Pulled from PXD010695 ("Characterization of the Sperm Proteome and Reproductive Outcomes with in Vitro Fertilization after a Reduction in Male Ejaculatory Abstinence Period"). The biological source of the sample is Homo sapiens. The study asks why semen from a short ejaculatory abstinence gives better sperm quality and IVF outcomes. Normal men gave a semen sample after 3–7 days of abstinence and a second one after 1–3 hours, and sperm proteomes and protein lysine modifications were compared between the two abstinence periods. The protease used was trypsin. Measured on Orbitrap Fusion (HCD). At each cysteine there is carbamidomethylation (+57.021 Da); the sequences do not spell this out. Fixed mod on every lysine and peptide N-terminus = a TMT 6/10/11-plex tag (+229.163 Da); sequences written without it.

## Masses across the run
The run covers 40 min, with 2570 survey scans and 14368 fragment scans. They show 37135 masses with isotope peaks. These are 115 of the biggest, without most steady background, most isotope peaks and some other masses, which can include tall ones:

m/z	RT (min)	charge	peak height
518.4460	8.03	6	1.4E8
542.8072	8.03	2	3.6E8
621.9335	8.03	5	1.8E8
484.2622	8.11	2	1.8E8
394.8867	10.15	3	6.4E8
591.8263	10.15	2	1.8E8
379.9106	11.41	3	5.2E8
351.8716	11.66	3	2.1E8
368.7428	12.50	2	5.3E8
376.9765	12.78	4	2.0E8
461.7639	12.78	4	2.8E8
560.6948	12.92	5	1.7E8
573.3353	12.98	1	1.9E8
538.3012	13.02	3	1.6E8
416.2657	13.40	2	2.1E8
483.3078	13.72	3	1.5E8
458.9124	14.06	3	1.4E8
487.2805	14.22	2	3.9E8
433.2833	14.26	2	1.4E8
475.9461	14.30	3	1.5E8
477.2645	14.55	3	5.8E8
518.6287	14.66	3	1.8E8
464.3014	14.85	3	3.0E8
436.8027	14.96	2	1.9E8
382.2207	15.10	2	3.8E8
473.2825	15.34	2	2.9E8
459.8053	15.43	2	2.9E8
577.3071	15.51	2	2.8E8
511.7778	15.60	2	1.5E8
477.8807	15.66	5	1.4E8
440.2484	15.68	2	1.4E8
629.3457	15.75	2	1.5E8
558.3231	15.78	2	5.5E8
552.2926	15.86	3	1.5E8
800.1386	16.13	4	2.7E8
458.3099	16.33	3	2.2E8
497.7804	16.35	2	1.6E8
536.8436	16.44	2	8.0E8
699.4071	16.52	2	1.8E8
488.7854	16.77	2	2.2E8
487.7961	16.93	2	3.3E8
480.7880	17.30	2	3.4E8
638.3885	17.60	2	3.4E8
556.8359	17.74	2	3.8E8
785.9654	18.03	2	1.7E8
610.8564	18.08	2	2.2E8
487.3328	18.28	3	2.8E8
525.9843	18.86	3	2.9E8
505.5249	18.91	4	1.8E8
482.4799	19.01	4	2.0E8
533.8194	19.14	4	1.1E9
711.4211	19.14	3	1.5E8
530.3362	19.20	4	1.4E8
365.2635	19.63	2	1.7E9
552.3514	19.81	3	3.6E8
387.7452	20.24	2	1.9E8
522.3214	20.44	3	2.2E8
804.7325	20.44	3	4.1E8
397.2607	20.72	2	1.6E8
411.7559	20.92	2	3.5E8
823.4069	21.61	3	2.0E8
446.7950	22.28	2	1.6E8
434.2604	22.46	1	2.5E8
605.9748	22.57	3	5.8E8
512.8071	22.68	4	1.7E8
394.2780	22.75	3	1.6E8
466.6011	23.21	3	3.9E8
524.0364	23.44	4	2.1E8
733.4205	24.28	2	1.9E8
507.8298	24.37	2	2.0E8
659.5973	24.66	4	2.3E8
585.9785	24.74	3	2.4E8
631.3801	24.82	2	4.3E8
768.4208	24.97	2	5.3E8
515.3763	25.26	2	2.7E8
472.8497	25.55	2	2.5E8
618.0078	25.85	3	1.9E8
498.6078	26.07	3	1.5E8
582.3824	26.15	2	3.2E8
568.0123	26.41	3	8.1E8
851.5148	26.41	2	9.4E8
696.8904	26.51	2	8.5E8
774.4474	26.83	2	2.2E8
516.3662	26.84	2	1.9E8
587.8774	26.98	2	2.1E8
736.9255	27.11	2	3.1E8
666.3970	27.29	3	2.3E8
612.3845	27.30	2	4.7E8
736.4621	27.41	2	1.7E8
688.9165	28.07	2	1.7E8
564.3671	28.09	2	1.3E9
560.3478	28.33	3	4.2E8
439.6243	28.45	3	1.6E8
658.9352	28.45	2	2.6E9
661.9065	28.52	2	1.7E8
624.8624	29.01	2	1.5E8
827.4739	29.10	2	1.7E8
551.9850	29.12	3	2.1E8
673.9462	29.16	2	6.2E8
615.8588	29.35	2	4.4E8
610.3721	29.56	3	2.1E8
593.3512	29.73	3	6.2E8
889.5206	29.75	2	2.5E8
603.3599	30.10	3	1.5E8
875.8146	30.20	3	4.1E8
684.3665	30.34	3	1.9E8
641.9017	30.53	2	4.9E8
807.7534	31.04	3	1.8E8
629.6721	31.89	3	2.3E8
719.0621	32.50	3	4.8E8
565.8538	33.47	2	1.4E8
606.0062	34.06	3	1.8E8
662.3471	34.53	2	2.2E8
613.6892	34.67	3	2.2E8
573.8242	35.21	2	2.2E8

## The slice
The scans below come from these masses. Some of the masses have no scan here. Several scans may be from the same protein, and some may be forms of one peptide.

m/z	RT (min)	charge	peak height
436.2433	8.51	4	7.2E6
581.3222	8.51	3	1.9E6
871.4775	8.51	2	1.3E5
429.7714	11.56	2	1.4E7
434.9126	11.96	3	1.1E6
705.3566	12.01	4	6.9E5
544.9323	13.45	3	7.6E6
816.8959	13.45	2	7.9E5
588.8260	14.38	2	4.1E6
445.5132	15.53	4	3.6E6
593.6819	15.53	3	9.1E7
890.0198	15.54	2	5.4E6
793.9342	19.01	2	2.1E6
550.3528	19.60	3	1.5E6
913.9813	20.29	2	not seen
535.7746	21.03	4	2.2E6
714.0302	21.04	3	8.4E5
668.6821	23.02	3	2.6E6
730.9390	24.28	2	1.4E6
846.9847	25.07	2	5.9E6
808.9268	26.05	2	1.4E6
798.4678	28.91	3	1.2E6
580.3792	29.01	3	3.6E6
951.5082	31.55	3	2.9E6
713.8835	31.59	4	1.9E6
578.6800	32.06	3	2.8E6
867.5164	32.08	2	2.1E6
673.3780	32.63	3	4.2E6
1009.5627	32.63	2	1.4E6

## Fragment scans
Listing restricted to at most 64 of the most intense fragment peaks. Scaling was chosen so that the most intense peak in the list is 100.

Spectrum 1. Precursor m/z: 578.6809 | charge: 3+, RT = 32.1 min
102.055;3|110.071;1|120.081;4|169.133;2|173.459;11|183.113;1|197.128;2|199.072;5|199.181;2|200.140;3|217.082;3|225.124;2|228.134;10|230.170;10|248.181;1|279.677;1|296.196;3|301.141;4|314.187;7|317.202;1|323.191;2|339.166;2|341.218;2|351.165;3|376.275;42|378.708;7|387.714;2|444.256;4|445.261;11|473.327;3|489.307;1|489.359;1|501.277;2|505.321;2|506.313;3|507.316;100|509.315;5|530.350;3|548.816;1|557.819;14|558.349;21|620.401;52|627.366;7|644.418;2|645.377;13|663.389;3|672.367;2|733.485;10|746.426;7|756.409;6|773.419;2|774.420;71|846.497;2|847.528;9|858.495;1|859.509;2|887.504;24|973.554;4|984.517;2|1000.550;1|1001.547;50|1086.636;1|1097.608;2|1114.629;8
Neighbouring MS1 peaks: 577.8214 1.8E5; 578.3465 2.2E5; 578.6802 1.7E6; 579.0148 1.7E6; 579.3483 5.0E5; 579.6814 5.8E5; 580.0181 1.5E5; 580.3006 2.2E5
Plausible peptides:
1. SQISELNLLMK (secure)
Peak identities: y1+ (376.275); y2+ (507.316); y3+ (620.401); y4+ (733.485); y5+ (847.528); b1+ (317.202); b2+ (445.261); b3+ (558.349); b4+ (645.377); b5+ (774.420); b6+ (887.504); b7+ (1001.547); b8+ (1114.629); y2-H2O+ (489.307); b4-H2O+ (627.366); b5-H2O+ (756.409); b7-NH3+ (984.517); b8-NH3+ (1097.608); a3+ (530.350); a5+ (746.426); a6+ (859.509); a7+ (973.554); a8+ (1086.636); int. SE-H2O (199.072); int. LN-CO (200.140); int. SE (217.082); int. LN (228.134); int. LNL (341.218); imm. E (102.055); intact tag (230.170)

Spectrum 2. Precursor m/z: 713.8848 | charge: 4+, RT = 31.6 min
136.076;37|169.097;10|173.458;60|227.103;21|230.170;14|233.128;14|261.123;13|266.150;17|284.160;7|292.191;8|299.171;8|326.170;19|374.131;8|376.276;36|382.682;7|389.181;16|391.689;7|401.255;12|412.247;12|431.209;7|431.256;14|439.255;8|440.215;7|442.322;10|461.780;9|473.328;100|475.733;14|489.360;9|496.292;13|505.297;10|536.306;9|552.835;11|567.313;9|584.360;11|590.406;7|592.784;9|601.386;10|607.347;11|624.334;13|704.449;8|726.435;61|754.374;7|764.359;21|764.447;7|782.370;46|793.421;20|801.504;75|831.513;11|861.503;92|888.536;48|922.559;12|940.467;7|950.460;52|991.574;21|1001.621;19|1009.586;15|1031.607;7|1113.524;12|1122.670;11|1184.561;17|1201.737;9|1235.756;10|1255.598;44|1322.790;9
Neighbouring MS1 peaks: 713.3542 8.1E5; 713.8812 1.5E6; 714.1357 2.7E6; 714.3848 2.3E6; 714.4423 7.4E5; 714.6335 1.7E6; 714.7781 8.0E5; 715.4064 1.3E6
Plausible peptides:
1. TFCGSPAYAAPEVLQGIPYQPK (secure)
Peak identities: y1+ (376.276); y2+ (473.328); y3+ (601.386); y4+ (764.447); y5+ (861.503); y5++ (431.256); y7+ (1031.607); b5+ (782.370); b7+ (950.460); b8+ (1113.524); b9+ (1184.561); b10+ (1255.598); y3-NH3+ (584.360); b5-H2O+ (764.359); a5+ (754.374); int. PA (169.097); int. PE (227.103); int. PY-CO (233.128); int. PY (261.123); int. LQG (299.171); int. PEV (326.170); int. PYQ (389.181); int. PEVL (439.255); int. PEVLQ (567.313); int. PEVLQG (624.334); imm. Y (136.076); intact tag (230.170)

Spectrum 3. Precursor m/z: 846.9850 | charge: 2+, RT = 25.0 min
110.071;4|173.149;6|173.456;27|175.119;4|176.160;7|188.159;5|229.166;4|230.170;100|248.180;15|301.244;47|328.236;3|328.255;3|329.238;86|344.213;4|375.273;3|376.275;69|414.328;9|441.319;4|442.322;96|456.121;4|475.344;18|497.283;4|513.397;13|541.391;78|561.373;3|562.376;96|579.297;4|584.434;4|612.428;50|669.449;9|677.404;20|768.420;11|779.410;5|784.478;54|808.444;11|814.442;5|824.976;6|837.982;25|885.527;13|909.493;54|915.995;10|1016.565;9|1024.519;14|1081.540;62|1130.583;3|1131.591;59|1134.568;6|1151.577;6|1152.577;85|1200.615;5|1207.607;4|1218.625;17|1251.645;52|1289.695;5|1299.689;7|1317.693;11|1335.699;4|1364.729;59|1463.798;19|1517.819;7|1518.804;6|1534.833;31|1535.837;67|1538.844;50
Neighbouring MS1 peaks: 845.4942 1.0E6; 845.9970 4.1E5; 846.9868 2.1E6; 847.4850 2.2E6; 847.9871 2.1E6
Plausible peptides:
1. VLVAGDTMDSVK (secure)
Peak identities: y1+ (376.275); y2+ (475.344); y3+ (562.376); y4+ (677.404); y5+ (808.444); y6+ (909.493); y7+ (1024.519); y8+ (1081.540); y9+ (1152.577); y10+ (1251.645); y11+ (1364.729); b1+ (329.238); b2+ (442.322); b3+ (541.391); b4+ (612.428); b5+ (669.449); b6+ (784.478); b7+ (885.527); b8+ (1016.565); b9+ (1131.591); b10+ (1218.625); b11+ (1317.693); y9-H2O+ (1134.568); b10-H2O+ (1200.615); b11-H2O+ (1299.689); a1+ (301.244); a2+ (414.328); a3+ (513.397); a4+ (584.434); a11+ (1289.695); precursor-H2O++ (837.982); intact tag (230.170)

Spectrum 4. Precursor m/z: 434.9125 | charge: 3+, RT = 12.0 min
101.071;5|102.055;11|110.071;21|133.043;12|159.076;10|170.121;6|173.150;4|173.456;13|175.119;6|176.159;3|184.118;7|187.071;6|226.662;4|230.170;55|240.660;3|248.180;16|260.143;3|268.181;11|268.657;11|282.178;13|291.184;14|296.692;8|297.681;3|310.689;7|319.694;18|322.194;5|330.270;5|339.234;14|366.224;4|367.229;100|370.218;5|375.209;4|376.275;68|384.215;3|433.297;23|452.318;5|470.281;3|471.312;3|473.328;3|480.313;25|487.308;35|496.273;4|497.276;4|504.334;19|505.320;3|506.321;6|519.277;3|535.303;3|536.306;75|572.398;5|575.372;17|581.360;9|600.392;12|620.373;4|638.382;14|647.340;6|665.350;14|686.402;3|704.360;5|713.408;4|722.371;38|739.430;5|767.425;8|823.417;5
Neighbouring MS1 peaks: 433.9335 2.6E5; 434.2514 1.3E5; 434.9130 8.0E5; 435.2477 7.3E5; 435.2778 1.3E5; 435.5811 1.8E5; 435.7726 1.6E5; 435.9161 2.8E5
Plausible peptides:
1. HLTGECK (secure)
Peak identities: y1+ (376.275); y2+ (536.306); y2++ (268.657); y3+ (665.350); y4+ (722.371); y5+ (823.417); b1+ (367.229); b1++ (184.118); b2+ (480.313); b2++ (240.660); b3+ (581.360); b3++ (291.184); b4+ (638.382); b4++ (319.694); b5+ (767.425); b5++ (384.215); y2-NH3+ (519.277); y2-NH3++ (260.143); y3-H2O+ (647.340); y4-H2O+ (704.360); b3-H2O++ (282.178); b4-H2O+ (620.373); b4-H2O++ (310.689); b5-H2O++ (375.209); a1+ (339.234); a2+ (452.318); a5+ (739.430); int. TG (159.076); int. GE (187.071); imm. E (102.055); imm. H (110.071); imm. C(cam) (133.043); intact tag (230.170)

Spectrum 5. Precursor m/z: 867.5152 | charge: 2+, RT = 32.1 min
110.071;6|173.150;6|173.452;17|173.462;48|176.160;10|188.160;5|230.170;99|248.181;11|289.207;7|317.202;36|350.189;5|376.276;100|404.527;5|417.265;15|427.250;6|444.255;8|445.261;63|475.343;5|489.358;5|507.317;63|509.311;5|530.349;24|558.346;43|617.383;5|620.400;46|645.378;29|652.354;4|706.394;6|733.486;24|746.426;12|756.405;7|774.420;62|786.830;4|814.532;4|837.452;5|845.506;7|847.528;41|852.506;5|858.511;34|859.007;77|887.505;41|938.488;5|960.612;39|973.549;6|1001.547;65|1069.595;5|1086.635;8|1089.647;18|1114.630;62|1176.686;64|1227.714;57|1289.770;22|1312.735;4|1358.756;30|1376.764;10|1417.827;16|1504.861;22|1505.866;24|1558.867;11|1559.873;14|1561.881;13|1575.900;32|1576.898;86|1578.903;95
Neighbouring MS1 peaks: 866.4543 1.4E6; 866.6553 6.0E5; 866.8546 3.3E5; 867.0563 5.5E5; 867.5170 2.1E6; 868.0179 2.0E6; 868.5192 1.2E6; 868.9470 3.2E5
Same neutral mass as scan 1, at another charge and at about the same time. Shared peaks include scan 1's b6+, b7+, b8+, y1+, y2+, y3+, y4+ and y5+.
Plausible peptides:
1. SQISELNLLMK (secure)
Peak identities: y1+ (376.276); y2+ (507.317); y3+ (620.400); y4+ (733.486); y5+ (847.528); y6+ (960.612); y7+ (1089.647); y8+ (1176.686); y9+ (1289.770); y10+ (1417.827); b1+ (317.202); b2+ (445.261); b3+ (558.346); b4+ (645.378); b5+ (774.420); b6+ (887.505); b7+ (1001.547); b8+ (1114.630); b9+ (1227.714); b10+ (1358.756); b2-H2O+ (427.250); b5-H2O+ (756.405); a1+ (289.207); a2+ (417.265); a3+ (530.349); a4+ (617.383); a5+ (746.426); a7+ (973.549); a8+ (1086.635); precursor-H2O++ (858.511); precursor-NH3++ (859.007); intact tag (230.170)

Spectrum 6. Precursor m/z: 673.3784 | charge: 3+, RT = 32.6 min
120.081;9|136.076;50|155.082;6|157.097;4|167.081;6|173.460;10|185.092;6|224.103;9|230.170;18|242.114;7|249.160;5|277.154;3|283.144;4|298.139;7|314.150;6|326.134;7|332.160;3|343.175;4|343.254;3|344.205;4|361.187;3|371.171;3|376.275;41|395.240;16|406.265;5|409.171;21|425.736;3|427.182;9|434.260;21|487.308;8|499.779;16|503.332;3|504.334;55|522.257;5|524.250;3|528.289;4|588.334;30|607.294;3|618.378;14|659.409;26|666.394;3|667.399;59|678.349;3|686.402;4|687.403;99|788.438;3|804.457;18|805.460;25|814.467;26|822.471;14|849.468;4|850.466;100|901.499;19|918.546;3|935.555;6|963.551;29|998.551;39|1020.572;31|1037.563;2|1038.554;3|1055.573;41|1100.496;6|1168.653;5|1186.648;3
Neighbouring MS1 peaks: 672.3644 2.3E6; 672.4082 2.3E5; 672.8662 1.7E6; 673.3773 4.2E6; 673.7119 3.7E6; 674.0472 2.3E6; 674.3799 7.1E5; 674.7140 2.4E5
Plausible peptides:
1. GFPGVYIGPSFYQK (secure)
Peak identities: y1+ (376.275); y2+ (504.334); y3+ (667.399); y4+ (814.467); y5+ (901.499); y6+ (998.551); y6++ (499.779); y7+ (1055.573); y7++ (528.289); y8+ (1168.653); b2+ (434.260); b4+ (588.334); b5+ (687.403); b6+ (850.466); b7+ (963.551); b8+ (1020.572); y2-NH3+ (487.308); y7-H2O+ (1037.563); y7-NH3+ (1038.554); b10-H2O+ (1186.648); a2+ (406.265); a5+ (659.409); a6+ (822.471); a7+ (935.555); int. PG (155.082); int. GV (157.097); int. PS-H2O (167.081); int. PS (185.092); int. GPS-H2O (224.103); int. GPS (242.114); int. YI-CO (249.160); int. YI (277.154); int. PSF-H2O (314.150); int. PSF (332.160); imm. F (120.081); imm. Y (136.076); intact tag (230.170)

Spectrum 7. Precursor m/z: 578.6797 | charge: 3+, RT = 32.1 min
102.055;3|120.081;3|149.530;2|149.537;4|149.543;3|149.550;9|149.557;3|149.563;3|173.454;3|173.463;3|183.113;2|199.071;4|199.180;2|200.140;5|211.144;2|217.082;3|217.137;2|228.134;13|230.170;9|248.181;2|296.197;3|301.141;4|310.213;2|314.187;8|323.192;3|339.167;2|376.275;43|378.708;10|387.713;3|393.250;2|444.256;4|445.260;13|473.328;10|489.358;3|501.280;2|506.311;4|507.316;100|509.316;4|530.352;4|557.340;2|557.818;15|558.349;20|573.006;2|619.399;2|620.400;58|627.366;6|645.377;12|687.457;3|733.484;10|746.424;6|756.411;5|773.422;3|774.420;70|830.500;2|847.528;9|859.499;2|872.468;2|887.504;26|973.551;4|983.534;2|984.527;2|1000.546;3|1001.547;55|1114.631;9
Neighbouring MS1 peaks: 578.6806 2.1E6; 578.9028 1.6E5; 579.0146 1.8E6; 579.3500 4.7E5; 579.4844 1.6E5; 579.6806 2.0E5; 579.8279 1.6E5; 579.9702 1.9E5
The same neutral mass as scan 5, in a different charge state and at about the same time. The peaks in common include that scan's b6+, b7+, b8+, y1+, y2+, y3+, y4+ and y5+.
Plausible peptides:
1. SQISELNLLMK (secure)
Peak identities: y1+ (376.275); y2+ (507.316); y3+ (620.400); y4+ (733.484); y5+ (847.528); b2+ (445.260); b3+ (558.349); b4+ (645.377); b5+ (774.420); b6+ (887.504); b7+ (1001.547); b8+ (1114.631); y5-NH3+ (830.500); b4-H2O+ (627.366); b5-H2O+ (756.411); b7-H2O+ (983.534); b7-NH3+ (984.527); a3+ (530.352); a5+ (746.424); a7+ (973.551); precursor-NH3+++ (573.006); int. SE-H2O (199.071); int. LN-CO (200.140); int. SE (217.082); int. LN (228.134); imm. E (102.055); intact tag (230.170)

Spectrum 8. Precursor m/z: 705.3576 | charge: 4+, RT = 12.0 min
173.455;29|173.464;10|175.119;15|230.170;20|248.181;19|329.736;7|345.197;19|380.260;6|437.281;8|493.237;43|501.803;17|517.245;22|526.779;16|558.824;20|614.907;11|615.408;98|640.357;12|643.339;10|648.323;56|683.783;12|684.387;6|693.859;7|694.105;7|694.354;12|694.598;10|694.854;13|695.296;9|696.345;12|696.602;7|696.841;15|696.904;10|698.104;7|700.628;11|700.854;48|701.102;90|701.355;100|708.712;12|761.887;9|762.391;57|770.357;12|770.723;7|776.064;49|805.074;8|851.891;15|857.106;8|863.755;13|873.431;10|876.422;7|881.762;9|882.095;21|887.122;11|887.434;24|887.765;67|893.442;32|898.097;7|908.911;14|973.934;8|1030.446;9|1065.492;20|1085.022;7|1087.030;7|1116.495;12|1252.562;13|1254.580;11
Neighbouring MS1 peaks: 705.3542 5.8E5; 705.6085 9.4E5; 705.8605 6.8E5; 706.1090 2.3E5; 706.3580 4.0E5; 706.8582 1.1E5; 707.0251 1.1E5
Plausible peptides: no reliable match

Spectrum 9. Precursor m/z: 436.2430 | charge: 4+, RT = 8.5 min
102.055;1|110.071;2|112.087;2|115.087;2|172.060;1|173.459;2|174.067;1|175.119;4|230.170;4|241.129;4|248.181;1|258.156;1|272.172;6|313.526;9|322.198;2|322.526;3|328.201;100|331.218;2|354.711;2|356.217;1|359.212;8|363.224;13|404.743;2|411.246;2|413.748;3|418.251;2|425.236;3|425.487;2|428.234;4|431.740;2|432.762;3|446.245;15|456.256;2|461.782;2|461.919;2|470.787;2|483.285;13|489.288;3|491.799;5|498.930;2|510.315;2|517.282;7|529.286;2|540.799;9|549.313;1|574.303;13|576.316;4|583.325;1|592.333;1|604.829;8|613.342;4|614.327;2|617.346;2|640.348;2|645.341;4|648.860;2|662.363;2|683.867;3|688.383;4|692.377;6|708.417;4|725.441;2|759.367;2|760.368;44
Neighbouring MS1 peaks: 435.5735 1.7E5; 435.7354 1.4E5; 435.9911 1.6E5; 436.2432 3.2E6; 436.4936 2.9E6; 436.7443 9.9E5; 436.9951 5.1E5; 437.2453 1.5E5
Plausible peptides:
1. ESAGADTRPTVRPR (secure)
Peak identities: y1+ (175.119); y2+ (272.172); y6+ (725.441); y6++ (363.224); y8++ (491.799); y8+++ (328.201); y9++ (549.313); y11++ (613.342); y12++ (648.860); y13++ (692.377); y13+++ (461.919); b1+ (359.212); b2+ (446.245); b3+ (517.282); b4+ (574.303); b5+ (645.341); b6+ (760.368); y3-NH3+ (411.246); y4-NH3+ (510.315); y6-NH3+ (708.417); y6-NH3++ (354.711); y7-NH3++ (432.762); y8-NH3++ (483.285); y9-NH3++ (540.799); y10-NH3++ (576.316); y11-NH3++ (604.829); y12-NH3++ (640.348); y13-NH3++ (683.867); b2-H2O+ (428.234); a1+ (331.218); a2+ (418.251); a3+ (489.288); a5+ (617.346); precursor-H2O++++ (431.740); int. TR (258.156); int. TRPT (456.256); imm. E (102.055); imm. R-NH3 (112.087); intact tag (230.170)

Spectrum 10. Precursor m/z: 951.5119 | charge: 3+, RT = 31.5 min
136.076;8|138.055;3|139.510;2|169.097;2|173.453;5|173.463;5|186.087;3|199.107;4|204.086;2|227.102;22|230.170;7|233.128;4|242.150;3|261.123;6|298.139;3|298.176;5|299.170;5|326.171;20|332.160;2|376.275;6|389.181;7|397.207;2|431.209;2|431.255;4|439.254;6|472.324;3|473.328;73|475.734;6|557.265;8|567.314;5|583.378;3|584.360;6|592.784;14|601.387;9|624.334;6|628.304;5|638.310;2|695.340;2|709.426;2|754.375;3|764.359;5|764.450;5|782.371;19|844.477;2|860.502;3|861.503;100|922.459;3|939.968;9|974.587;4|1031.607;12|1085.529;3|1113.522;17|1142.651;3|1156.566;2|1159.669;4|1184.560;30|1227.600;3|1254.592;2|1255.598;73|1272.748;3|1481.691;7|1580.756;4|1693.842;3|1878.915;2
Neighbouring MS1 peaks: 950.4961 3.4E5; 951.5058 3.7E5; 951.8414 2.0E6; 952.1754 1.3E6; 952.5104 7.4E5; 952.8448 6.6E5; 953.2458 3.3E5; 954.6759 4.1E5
The same neutral mass as scan 2, at another charge and at about the same time. The peaks in common include that scan's b10+, y1+, y2+, y3+, y4+, y5+, y5++ and y7+.
Plausible peptides:
1. TFCGSPAYAAPEVLQGIPYQPK (secure)
Peak identities: y1+ (376.275); y2+ (473.328); y3+ (601.387); y4+ (764.450); y5+ (861.503); y5++ (431.255); y6+ (974.587); y7+ (1031.607); y8+ (1159.669); y9+ (1272.748); b4+ (695.340); b5+ (782.371); b8+ (1113.522); b9+ (1184.560); b10+ (1255.598); b12+ (1481.691); b13+ (1580.756); b14+ (1693.842); b16+ (1878.915); y3-H2O+ (583.378); y3-NH3+ (584.360); y5-NH3+ (844.477); b5-H2O+ (764.359); a5+ (754.375); a8+ (1085.529); a9+ (1156.566); a10+ (1227.600); int. PA (169.097); int. QG (186.087); int. PE-CO (199.107); int. PE (227.102); int. PY-CO (233.128); int. LQ (242.150); int. PY (261.123); int. APE (298.139); int. LQG (299.170); int. PEV (326.171); int. PAY (332.160); int. PYQ (389.181); int. APEV (397.207); int. PEVL (439.254); int. PEVLQ (567.314); int. PEVLQG (624.334); imm. Y (136.076); intact tag (230.170)

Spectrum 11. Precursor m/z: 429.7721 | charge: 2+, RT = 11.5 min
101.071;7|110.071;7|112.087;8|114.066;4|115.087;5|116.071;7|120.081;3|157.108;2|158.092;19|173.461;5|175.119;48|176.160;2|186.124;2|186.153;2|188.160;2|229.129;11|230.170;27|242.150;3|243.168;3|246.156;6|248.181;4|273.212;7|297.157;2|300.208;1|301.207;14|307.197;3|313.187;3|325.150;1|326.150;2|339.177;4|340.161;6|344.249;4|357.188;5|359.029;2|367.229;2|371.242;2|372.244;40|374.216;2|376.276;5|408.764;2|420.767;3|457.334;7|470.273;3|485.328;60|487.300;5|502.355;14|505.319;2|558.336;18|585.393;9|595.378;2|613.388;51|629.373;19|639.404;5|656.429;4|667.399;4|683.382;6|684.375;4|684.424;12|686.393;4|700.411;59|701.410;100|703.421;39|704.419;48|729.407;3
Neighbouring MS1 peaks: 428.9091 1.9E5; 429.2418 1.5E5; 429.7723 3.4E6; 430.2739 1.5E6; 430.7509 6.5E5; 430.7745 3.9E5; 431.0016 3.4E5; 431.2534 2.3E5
Plausible peptides: unidentified

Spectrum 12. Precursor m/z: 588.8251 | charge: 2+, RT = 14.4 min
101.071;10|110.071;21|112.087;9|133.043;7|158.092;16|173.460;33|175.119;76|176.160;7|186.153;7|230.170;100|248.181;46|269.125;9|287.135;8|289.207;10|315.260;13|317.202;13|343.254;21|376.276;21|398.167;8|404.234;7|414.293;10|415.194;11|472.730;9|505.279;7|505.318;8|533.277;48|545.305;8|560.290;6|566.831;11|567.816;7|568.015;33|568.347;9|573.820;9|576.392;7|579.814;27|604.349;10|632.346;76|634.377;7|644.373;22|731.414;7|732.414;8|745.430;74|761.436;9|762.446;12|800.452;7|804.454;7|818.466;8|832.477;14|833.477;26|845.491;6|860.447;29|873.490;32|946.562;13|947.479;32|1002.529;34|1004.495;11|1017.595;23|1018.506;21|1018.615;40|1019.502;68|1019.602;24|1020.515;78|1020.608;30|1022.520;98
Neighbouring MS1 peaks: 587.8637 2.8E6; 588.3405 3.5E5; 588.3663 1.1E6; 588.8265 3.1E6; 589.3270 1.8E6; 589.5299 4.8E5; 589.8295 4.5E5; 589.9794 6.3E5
Plausible peptides:
1. SSEVLQER (secure)
Peak identities: y1+ (175.119); y4+ (545.305); y5+ (644.373); y7+ (860.447); b1+ (317.202); b2+ (404.234); b3+ (533.277); b4+ (632.346); b5+ (745.430); b6+ (873.490); b7+ (1002.529); y1-NH3+ (158.092); y2-NH3+ (287.135); y3-NH3+ (415.194); a1+ (289.207); a3+ (505.279); a4+ (604.349); a6+ (845.491); precursor-H2O++ (579.814); imm. Q (101.071); imm. R-NH3 (112.087); intact tag (230.170)

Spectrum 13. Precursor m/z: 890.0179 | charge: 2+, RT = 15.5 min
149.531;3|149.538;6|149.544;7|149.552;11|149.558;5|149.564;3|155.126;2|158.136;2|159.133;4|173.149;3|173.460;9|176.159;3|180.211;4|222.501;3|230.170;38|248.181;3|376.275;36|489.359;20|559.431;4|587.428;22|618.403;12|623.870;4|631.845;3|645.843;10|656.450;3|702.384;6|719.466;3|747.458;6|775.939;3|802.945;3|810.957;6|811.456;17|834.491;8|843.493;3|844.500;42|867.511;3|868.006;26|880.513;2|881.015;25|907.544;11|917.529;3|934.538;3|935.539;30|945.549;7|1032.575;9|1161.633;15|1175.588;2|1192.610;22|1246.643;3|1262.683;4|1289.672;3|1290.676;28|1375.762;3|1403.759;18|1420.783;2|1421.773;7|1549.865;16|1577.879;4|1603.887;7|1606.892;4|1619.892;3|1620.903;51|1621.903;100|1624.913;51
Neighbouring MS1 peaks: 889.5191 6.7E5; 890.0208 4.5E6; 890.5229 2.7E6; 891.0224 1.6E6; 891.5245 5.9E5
Plausible peptides:
1. KCSTPEEIK (secure)
Peak identities: y1+ (376.275); y2+ (489.359); y3+ (618.403); y5+ (844.500); y6+ (945.549); y8+ (1192.610); b1+ (587.428); b2+ (747.458); b3+ (834.491); b4+ (935.539); b6+ (1161.633); b7+ (1290.676); b7++ (645.843); b8+ (1403.759); b8++ (702.384); y8-NH3+ (1175.588); b4-H2O+ (917.529); a1+ (559.431); a2+ (719.466); a4+ (907.544); a7+ (1262.683); a8+ (1375.762); precursor-H2O++ (881.015); intact tag (230.170)

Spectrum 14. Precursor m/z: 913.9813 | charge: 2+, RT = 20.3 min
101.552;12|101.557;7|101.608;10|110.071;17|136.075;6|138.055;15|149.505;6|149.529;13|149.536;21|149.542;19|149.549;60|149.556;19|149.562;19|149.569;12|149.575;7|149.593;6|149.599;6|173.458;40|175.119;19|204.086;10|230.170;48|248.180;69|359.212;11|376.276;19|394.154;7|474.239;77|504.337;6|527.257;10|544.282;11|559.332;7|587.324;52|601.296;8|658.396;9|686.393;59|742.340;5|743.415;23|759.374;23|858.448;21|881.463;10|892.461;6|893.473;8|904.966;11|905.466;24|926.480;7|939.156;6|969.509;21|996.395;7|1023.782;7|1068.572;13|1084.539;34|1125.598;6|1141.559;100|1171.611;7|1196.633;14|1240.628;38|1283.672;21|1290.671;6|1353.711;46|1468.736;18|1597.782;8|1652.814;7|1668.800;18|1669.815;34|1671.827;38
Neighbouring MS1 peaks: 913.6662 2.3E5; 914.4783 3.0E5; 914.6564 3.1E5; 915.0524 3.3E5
Plausible peptides:
1. EDLVGPEVGASPQSGR (secure)
Peak identities: y1+ (175.119); y5+ (544.282); y8+ (759.374); y9+ (858.448); y11+ (1084.539); y12+ (1141.559); y13+ (1240.628); y14+ (1353.711); y15+ (1468.736); b1+ (359.212); b2+ (474.239); b3+ (587.324); b4+ (686.393); b5+ (743.415); b7+ (969.509); b8+ (1068.572); b9+ (1125.598); b10+ (1196.633); b11+ (1283.672); y5-NH3+ (527.257); a3+ (559.332); a4+ (658.396); precursor-H2O++ (904.966); precursor-NH3++ (905.466); intact tag (230.170)

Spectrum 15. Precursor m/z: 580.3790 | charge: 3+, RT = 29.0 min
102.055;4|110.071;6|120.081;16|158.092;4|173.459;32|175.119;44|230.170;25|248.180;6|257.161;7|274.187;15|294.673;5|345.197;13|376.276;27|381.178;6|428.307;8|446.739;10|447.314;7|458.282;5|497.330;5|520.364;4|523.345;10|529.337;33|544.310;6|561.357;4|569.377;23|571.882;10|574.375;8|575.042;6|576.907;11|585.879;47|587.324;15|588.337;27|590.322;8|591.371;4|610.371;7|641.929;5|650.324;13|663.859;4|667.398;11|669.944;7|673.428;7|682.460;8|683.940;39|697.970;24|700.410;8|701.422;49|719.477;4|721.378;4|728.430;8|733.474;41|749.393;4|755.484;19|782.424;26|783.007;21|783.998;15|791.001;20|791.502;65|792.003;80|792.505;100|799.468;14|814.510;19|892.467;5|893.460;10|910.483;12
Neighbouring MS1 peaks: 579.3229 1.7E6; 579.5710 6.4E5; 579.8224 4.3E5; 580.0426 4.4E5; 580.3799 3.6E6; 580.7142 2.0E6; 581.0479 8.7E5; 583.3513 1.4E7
Plausible peptides:
1. DLEIKIPVVVR (secure)
Peak identities: y1+ (175.119); y2+ (274.187); y5+ (569.377); y6+ (682.460); y7++ (520.364); y8++ (576.907); y10++ (697.970); b1+ (345.197); b2+ (458.282); b3+ (587.324); b4+ (700.410); b5++ (529.337); b6++ (585.879); b8++ (683.940); b9++ (733.474); b10++ (783.007); y1-NH3+ (158.092); y2-NH3+ (257.161); precursor-H2O+++ (574.375); imm. E (102.055); intact tag (230.170)

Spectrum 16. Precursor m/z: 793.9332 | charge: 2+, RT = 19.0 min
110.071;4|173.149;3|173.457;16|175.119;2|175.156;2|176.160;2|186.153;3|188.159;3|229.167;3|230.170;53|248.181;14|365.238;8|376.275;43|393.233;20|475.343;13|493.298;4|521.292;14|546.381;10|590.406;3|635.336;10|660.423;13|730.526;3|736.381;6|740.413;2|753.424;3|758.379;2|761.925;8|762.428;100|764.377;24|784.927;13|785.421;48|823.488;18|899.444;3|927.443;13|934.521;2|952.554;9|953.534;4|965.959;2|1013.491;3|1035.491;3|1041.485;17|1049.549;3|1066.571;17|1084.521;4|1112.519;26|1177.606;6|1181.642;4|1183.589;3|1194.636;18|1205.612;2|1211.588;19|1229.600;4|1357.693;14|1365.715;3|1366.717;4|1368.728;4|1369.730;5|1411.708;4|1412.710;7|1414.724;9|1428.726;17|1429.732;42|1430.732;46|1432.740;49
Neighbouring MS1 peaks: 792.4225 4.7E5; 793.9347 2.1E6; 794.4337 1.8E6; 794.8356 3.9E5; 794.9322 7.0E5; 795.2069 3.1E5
Plausible peptides:
1. YQNEYNAVK (secure)
Peak identities: y1+ (376.275); y2+ (475.343); y3+ (546.381); y4+ (660.423); y5+ (823.488); y7+ (1066.571); y8+ (1194.636); b1+ (393.233); b2+ (521.292); b3+ (635.336); b4+ (764.377); b5+ (927.443); b6+ (1041.485); b7+ (1112.519); b8+ (1211.588); y6-H2O+ (934.521); y7-NH3+ (1049.549); y8-NH3+ (1177.606); a1+ (365.238); a2+ (493.298); a4+ (736.381); a5+ (899.444); a6+ (1013.491); a7+ (1084.521); a8+ (1183.589); precursor-H2O++ (784.927); precursor-NH3++ (785.421); intact tag (230.170)

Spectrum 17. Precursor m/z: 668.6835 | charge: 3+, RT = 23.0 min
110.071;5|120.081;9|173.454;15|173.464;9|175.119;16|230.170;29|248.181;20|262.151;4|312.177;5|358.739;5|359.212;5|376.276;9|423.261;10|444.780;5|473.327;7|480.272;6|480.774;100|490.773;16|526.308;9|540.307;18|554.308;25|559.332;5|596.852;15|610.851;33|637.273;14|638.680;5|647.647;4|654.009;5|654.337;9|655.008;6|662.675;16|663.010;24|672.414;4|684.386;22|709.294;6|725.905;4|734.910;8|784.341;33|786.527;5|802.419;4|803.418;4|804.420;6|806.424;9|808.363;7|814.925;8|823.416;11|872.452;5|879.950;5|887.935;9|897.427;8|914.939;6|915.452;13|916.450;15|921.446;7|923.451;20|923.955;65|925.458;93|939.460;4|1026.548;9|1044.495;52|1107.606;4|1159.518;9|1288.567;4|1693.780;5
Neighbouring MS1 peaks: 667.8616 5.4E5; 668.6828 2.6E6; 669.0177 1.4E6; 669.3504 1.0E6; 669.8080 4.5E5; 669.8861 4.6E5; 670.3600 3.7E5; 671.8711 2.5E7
Plausible peptides:
1. EKEDFIFTCNSR (secure)
Peak identities: y1+ (175.119); y2+ (262.151); y5+ (637.273); y6+ (784.341); y7+ (897.427); y8+ (1044.495); y9+ (1159.518); y10+ (1288.567); y11++ (823.416); b1+ (359.212); b2++ (358.739); b3++ (423.261); b4++ (480.774); b5+ (1107.606); b5++ (554.308); b6++ (610.851); b7++ (684.386); b8++ (734.910); b9++ (814.925); b11++ (915.452); b8-H2O++ (725.905); precursor-H2O+++ (662.675); precursor-NH3+++ (663.010); imm. F (120.081); intact tag (230.170)

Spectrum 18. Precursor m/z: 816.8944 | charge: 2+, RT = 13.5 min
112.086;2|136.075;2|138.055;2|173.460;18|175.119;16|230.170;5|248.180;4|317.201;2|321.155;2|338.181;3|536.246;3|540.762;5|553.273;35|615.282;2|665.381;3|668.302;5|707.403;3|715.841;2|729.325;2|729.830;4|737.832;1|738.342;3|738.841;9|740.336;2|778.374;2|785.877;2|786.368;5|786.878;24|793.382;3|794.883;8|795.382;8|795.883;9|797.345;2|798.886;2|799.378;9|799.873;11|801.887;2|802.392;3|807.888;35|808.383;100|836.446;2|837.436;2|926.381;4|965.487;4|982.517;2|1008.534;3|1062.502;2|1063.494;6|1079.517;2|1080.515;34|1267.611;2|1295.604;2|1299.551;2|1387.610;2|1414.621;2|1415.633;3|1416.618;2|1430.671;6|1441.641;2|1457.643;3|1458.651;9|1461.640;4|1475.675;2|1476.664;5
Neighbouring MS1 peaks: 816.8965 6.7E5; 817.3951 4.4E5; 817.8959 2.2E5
Plausible peptides:
1. SSFREEDNTYR (secure)
Peak identities: y1+ (175.119); y2+ (338.181); y4+ (553.273); y5+ (668.302); y6+ (797.345); y7+ (926.381); y9++ (615.282); b1+ (317.201); b4+ (707.403); b5+ (836.446); b6+ (965.487); b7+ (1080.515); b7++ (540.762); b9+ (1295.604); b10++ (729.830); y2-NH3+ (321.155); y4-NH3+ (536.246); y10-NH3+ (1299.551); b7-H2O+ (1062.502); b7-NH3+ (1063.494); b10-NH3+ (1441.641); a9+ (1267.611); precursor-H2O++ (807.888); precursor-NH3++ (808.383); imm. R-NH3 (112.086); imm. Y (136.075); intact tag (230.170)

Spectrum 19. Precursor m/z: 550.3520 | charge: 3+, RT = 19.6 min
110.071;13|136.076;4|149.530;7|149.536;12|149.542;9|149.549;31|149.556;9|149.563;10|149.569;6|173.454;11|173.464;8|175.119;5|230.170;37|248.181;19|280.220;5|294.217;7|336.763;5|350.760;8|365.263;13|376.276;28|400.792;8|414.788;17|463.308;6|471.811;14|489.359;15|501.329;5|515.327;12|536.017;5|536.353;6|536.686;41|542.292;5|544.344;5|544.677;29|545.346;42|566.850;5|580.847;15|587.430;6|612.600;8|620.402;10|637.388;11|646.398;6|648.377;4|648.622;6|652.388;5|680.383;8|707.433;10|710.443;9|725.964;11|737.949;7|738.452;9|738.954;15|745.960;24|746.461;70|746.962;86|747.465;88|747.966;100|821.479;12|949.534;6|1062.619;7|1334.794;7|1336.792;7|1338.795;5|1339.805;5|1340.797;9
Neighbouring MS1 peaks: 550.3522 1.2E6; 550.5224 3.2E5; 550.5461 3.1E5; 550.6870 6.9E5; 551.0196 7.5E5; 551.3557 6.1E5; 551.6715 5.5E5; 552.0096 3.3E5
Plausible peptides:
1. KLQNSMLK (secure)
Peak identities: y1+ (376.276); y2+ (489.359); y3+ (620.402); y4+ (707.433); y5+ (821.479); y6+ (949.534); y7+ (1062.619); b1+ (587.430); b1++ (294.217); b2++ (350.760); b3++ (414.788); b4++ (471.811); b5++ (515.327); b6++ (580.847); b7++ (637.388); precursor-H2O+++ (544.344); precursor-NH3+++ (544.677); intact tag (230.170)

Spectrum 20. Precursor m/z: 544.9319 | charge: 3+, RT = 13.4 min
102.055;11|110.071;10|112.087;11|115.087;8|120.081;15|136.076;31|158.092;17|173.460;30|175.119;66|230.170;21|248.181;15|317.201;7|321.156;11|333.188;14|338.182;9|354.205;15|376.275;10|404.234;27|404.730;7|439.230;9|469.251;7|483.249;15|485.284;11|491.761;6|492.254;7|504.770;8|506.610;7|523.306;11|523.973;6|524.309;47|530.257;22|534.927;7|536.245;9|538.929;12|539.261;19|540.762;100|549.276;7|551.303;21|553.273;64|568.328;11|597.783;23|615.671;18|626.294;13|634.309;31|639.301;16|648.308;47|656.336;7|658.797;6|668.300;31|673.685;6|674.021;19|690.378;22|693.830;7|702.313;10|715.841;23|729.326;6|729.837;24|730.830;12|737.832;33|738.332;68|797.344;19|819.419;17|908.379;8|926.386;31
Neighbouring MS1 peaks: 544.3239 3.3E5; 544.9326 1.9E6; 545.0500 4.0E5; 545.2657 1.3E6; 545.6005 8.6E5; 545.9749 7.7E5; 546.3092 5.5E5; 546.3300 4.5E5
Same neutral mass as scan 18, at another charge and at about the same time. The peaks in common include that scan's b7++, b10++, y1+, y2+, y4+, y5+, y6+ and y7+.
Plausible peptides:
1. SSFREEDNTYR (secure)
Peak identities: y1+ (175.119); y2+ (338.182); y3+ (439.230); y4+ (553.273); y5+ (668.300); y6+ (797.344); y7+ (926.386); y10++ (658.797); b1+ (317.201); b2+ (404.234); b3+ (551.303); b4++ (354.205); b6++ (483.249); b7++ (540.762); b8++ (597.783); b9++ (648.308); b10++ (729.837); y1-NH3+ (158.092); y2-NH3+ (321.156); y4-NH3+ (536.245); y7-H2O+ (908.379); b4-NH3+ (690.378); b5-NH3+ (819.419); b9-H2O++ (639.301); a3+ (523.306); precursor-H2O+++ (538.929); precursor-NH3+++ (539.261); imm. E (102.055); imm. R-NH3 (112.087); imm. F (120.081); imm. Y (136.076); intact tag (230.170)

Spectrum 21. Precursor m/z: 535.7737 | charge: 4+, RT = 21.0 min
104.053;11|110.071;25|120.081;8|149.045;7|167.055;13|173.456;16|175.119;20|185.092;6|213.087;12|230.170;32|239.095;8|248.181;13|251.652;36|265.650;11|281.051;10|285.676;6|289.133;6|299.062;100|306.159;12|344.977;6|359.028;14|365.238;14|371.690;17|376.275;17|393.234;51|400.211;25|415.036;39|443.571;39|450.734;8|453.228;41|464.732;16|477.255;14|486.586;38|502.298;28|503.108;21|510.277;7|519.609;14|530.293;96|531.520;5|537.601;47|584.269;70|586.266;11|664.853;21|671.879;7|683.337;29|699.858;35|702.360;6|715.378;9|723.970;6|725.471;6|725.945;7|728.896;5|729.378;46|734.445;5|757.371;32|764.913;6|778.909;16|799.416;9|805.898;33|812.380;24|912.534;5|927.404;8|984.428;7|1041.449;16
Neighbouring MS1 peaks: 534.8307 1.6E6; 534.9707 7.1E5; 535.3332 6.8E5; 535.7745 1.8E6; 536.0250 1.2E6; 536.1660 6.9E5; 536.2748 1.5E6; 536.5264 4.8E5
Plausible peptides:
1. YHPDKGGDEVMFMR (secure)
Peak identities: y1+ (175.119); y2+ (306.159); y3+ (453.228); y4+ (584.269); y5+ (683.337); y6+ (812.380); y7+ (927.404); y8+ (984.428); y9+ (1041.449); y10++ (699.858); y11++ (757.371); y12++ (805.898); y12+++ (537.601); b1+ (393.234); b2+ (530.293); b2++ (265.650); b4++ (371.690); b8++ (664.853); b8+++ (443.571); b9++ (729.378); b9+++ (486.586); b10++ (778.909); b10+++ (519.609); y2-NH3+ (289.133); a1+ (365.238); a2+ (502.298); precursor-NH3++++ (531.520); int. PD-CO (185.092); int. PD (213.087); int. PDKGGD (799.416); imm. M (104.053); imm. H (110.071); imm. F (120.081); intact tag (230.170)

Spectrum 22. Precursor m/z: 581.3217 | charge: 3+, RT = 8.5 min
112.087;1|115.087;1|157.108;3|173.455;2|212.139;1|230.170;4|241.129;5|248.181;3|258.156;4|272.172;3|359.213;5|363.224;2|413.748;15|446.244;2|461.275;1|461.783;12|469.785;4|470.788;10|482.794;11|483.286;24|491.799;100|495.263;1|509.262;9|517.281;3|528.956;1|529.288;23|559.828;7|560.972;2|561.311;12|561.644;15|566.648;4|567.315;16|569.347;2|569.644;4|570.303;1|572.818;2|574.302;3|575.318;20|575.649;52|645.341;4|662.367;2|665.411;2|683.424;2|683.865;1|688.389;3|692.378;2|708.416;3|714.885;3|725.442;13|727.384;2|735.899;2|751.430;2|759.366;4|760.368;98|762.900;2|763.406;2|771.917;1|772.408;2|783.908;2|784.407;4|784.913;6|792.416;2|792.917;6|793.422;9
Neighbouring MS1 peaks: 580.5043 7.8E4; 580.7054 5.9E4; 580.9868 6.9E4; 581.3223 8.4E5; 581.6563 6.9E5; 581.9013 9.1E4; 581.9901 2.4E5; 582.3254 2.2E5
Same neutral mass as scan 9, in a different charge state and at about the same time. Shared peaks include that scan's b4+, b5+, b6+, y2+, y6+, y6++, y8++ and y13++.
Plausible peptides:
1. ESAGADTRPTVRPR (secure)
Peak identities: y2+ (272.172); y6+ (725.442); y6++ (363.224); y8++ (491.799); y13++ (692.378); b1+ (359.213); b2+ (446.244); b3+ (517.281); b4+ (574.302); b5+ (645.341); b6+ (760.368); b8++ (509.262); b12++ (735.899); y1-H2O+ (157.108); y6-NH3+ (708.416); y8-H2O++ (482.794); y8-NH3++ (483.286); y13-NH3++ (683.865); b12-NH3++ (727.384); precursor-H2O+++ (575.318); precursor-NH3+++ (575.649); int. TR (258.156); imm. R-NH3 (112.087); intact tag (230.170)

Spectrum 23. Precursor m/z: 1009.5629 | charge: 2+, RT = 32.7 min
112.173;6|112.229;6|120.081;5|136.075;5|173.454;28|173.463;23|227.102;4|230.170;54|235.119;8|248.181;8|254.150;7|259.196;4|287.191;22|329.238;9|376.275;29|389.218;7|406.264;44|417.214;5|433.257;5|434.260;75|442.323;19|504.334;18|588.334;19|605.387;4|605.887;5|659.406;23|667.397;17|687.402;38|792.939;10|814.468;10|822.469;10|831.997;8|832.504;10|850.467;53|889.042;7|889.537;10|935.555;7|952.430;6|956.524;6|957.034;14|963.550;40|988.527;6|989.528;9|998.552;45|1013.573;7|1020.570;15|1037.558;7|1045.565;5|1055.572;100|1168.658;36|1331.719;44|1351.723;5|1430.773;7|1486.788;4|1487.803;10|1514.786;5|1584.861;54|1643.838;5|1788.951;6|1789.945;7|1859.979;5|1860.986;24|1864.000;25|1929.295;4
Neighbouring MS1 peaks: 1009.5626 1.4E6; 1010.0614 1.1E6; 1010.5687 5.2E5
The same neutral mass as scan 6, in a different charge state and at about the same time. Recurring here: that scan's b8+, y1+, y2+, y3+, y4+, y6+, y7+ and y8+.
Plausible peptides:
1. GFPGVYIGPSFYQK (secure)
Peak identities: y1+ (376.275); y2+ (504.334); y3+ (667.397); y4+ (814.468); y6+ (998.552); y7+ (1055.572); y8+ (1168.658); y9+ (1331.719); y11+ (1487.803); y12+ (1584.861); y12++ (792.939); b1+ (287.191); b2+ (434.260); b4+ (588.334); b5+ (687.402); b6+ (850.467); b7+ (963.550); b8+ (1020.570); b11+ (1351.723); b12+ (1514.786); y7-H2O+ (1037.558); a1+ (259.196); a2+ (406.264); a5+ (659.406); a6+ (822.469); a7+ (935.555); a12+ (1486.788); int. PGV (254.150); int. PGVY (417.214); imm. F (120.081); imm. Y (136.075); intact tag (230.170)

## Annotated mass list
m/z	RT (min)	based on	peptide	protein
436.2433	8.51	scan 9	ESAGADTRPTVRPR	NDUFS3
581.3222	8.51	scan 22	ESAGADTRPTVRPR	NDUFS3
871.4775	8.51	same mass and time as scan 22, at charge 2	ESAGADTRPTVRPR	NDUFS3
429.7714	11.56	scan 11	unassigned	-
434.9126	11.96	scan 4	HLTGECK	TSSK1B
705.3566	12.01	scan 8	unassigned	-
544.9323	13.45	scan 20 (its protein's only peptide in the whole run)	SSFREEDNTYR	AP1G1 (rests on one peptide)
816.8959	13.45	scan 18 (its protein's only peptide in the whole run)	SSFREEDNTYR	AP1G1 (rests on one peptide)
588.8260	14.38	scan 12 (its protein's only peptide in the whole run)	SSEVLQER	ATP8B3 (rests on one peptide)
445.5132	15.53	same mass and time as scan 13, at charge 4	KCSTPEEIK	DSTN
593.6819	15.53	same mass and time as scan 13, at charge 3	KCSTPEEIK	DSTN
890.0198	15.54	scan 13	KCSTPEEIK	DSTN
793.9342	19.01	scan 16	YQNEYNAVK	CCDC146
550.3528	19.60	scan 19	KLQNSMLK	CCDC146
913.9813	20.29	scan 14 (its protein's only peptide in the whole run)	EDLVGPEVGASPQSGR	RALGPS2 (rests on one peptide)
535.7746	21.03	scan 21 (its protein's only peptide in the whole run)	YHPDKGGDEVMFMR	SEC63 (rests on one peptide)
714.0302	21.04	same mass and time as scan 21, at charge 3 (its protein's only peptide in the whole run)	YHPDKGGDEVMFMR	SEC63 (rests on one peptide)
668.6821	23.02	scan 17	EKEDFIFTCNSR	CCDC146
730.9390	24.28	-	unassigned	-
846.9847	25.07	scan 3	VLVAGDTMDSVK	AP2A2
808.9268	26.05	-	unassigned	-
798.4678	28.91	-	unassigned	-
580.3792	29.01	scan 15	DLEIKIPVVVR	SUCLA2
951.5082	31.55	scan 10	TFCGSPAYAAPEVLQGIPYQPK	TSSK1B
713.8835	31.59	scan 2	TFCGSPAYAAPEVLQGIPYQPK	TSSK1B
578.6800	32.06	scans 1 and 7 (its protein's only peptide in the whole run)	SQISELNLLMK	TRIM36 (rests on one peptide)
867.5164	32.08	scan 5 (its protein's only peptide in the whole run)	SQISELNLLMK	TRIM36 (rests on one peptide)
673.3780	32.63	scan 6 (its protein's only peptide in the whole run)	GFPGVYIGPSFYQK	TMPRSS12 (rests on one peptide)
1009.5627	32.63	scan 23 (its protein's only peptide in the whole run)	GFPGVYIGPSFYQK	TMPRSS12 (rests on one peptide)

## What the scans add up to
- Scans 2, 4 and 10: 2 peptides of Testis-specific serine/threonine-protein kinase 1 (TSSK1B, Q9BXA7). These scans cover residues 174-195 and 240-246 of its 367 residues.
- Scans 16, 17 and 19: 3 peptides of Coiled-coil domain-containing protein 146 (CCDC146, Q8IYE0). These scans cover residues 130-138, 566-573 and 843-854 of its 955 residues.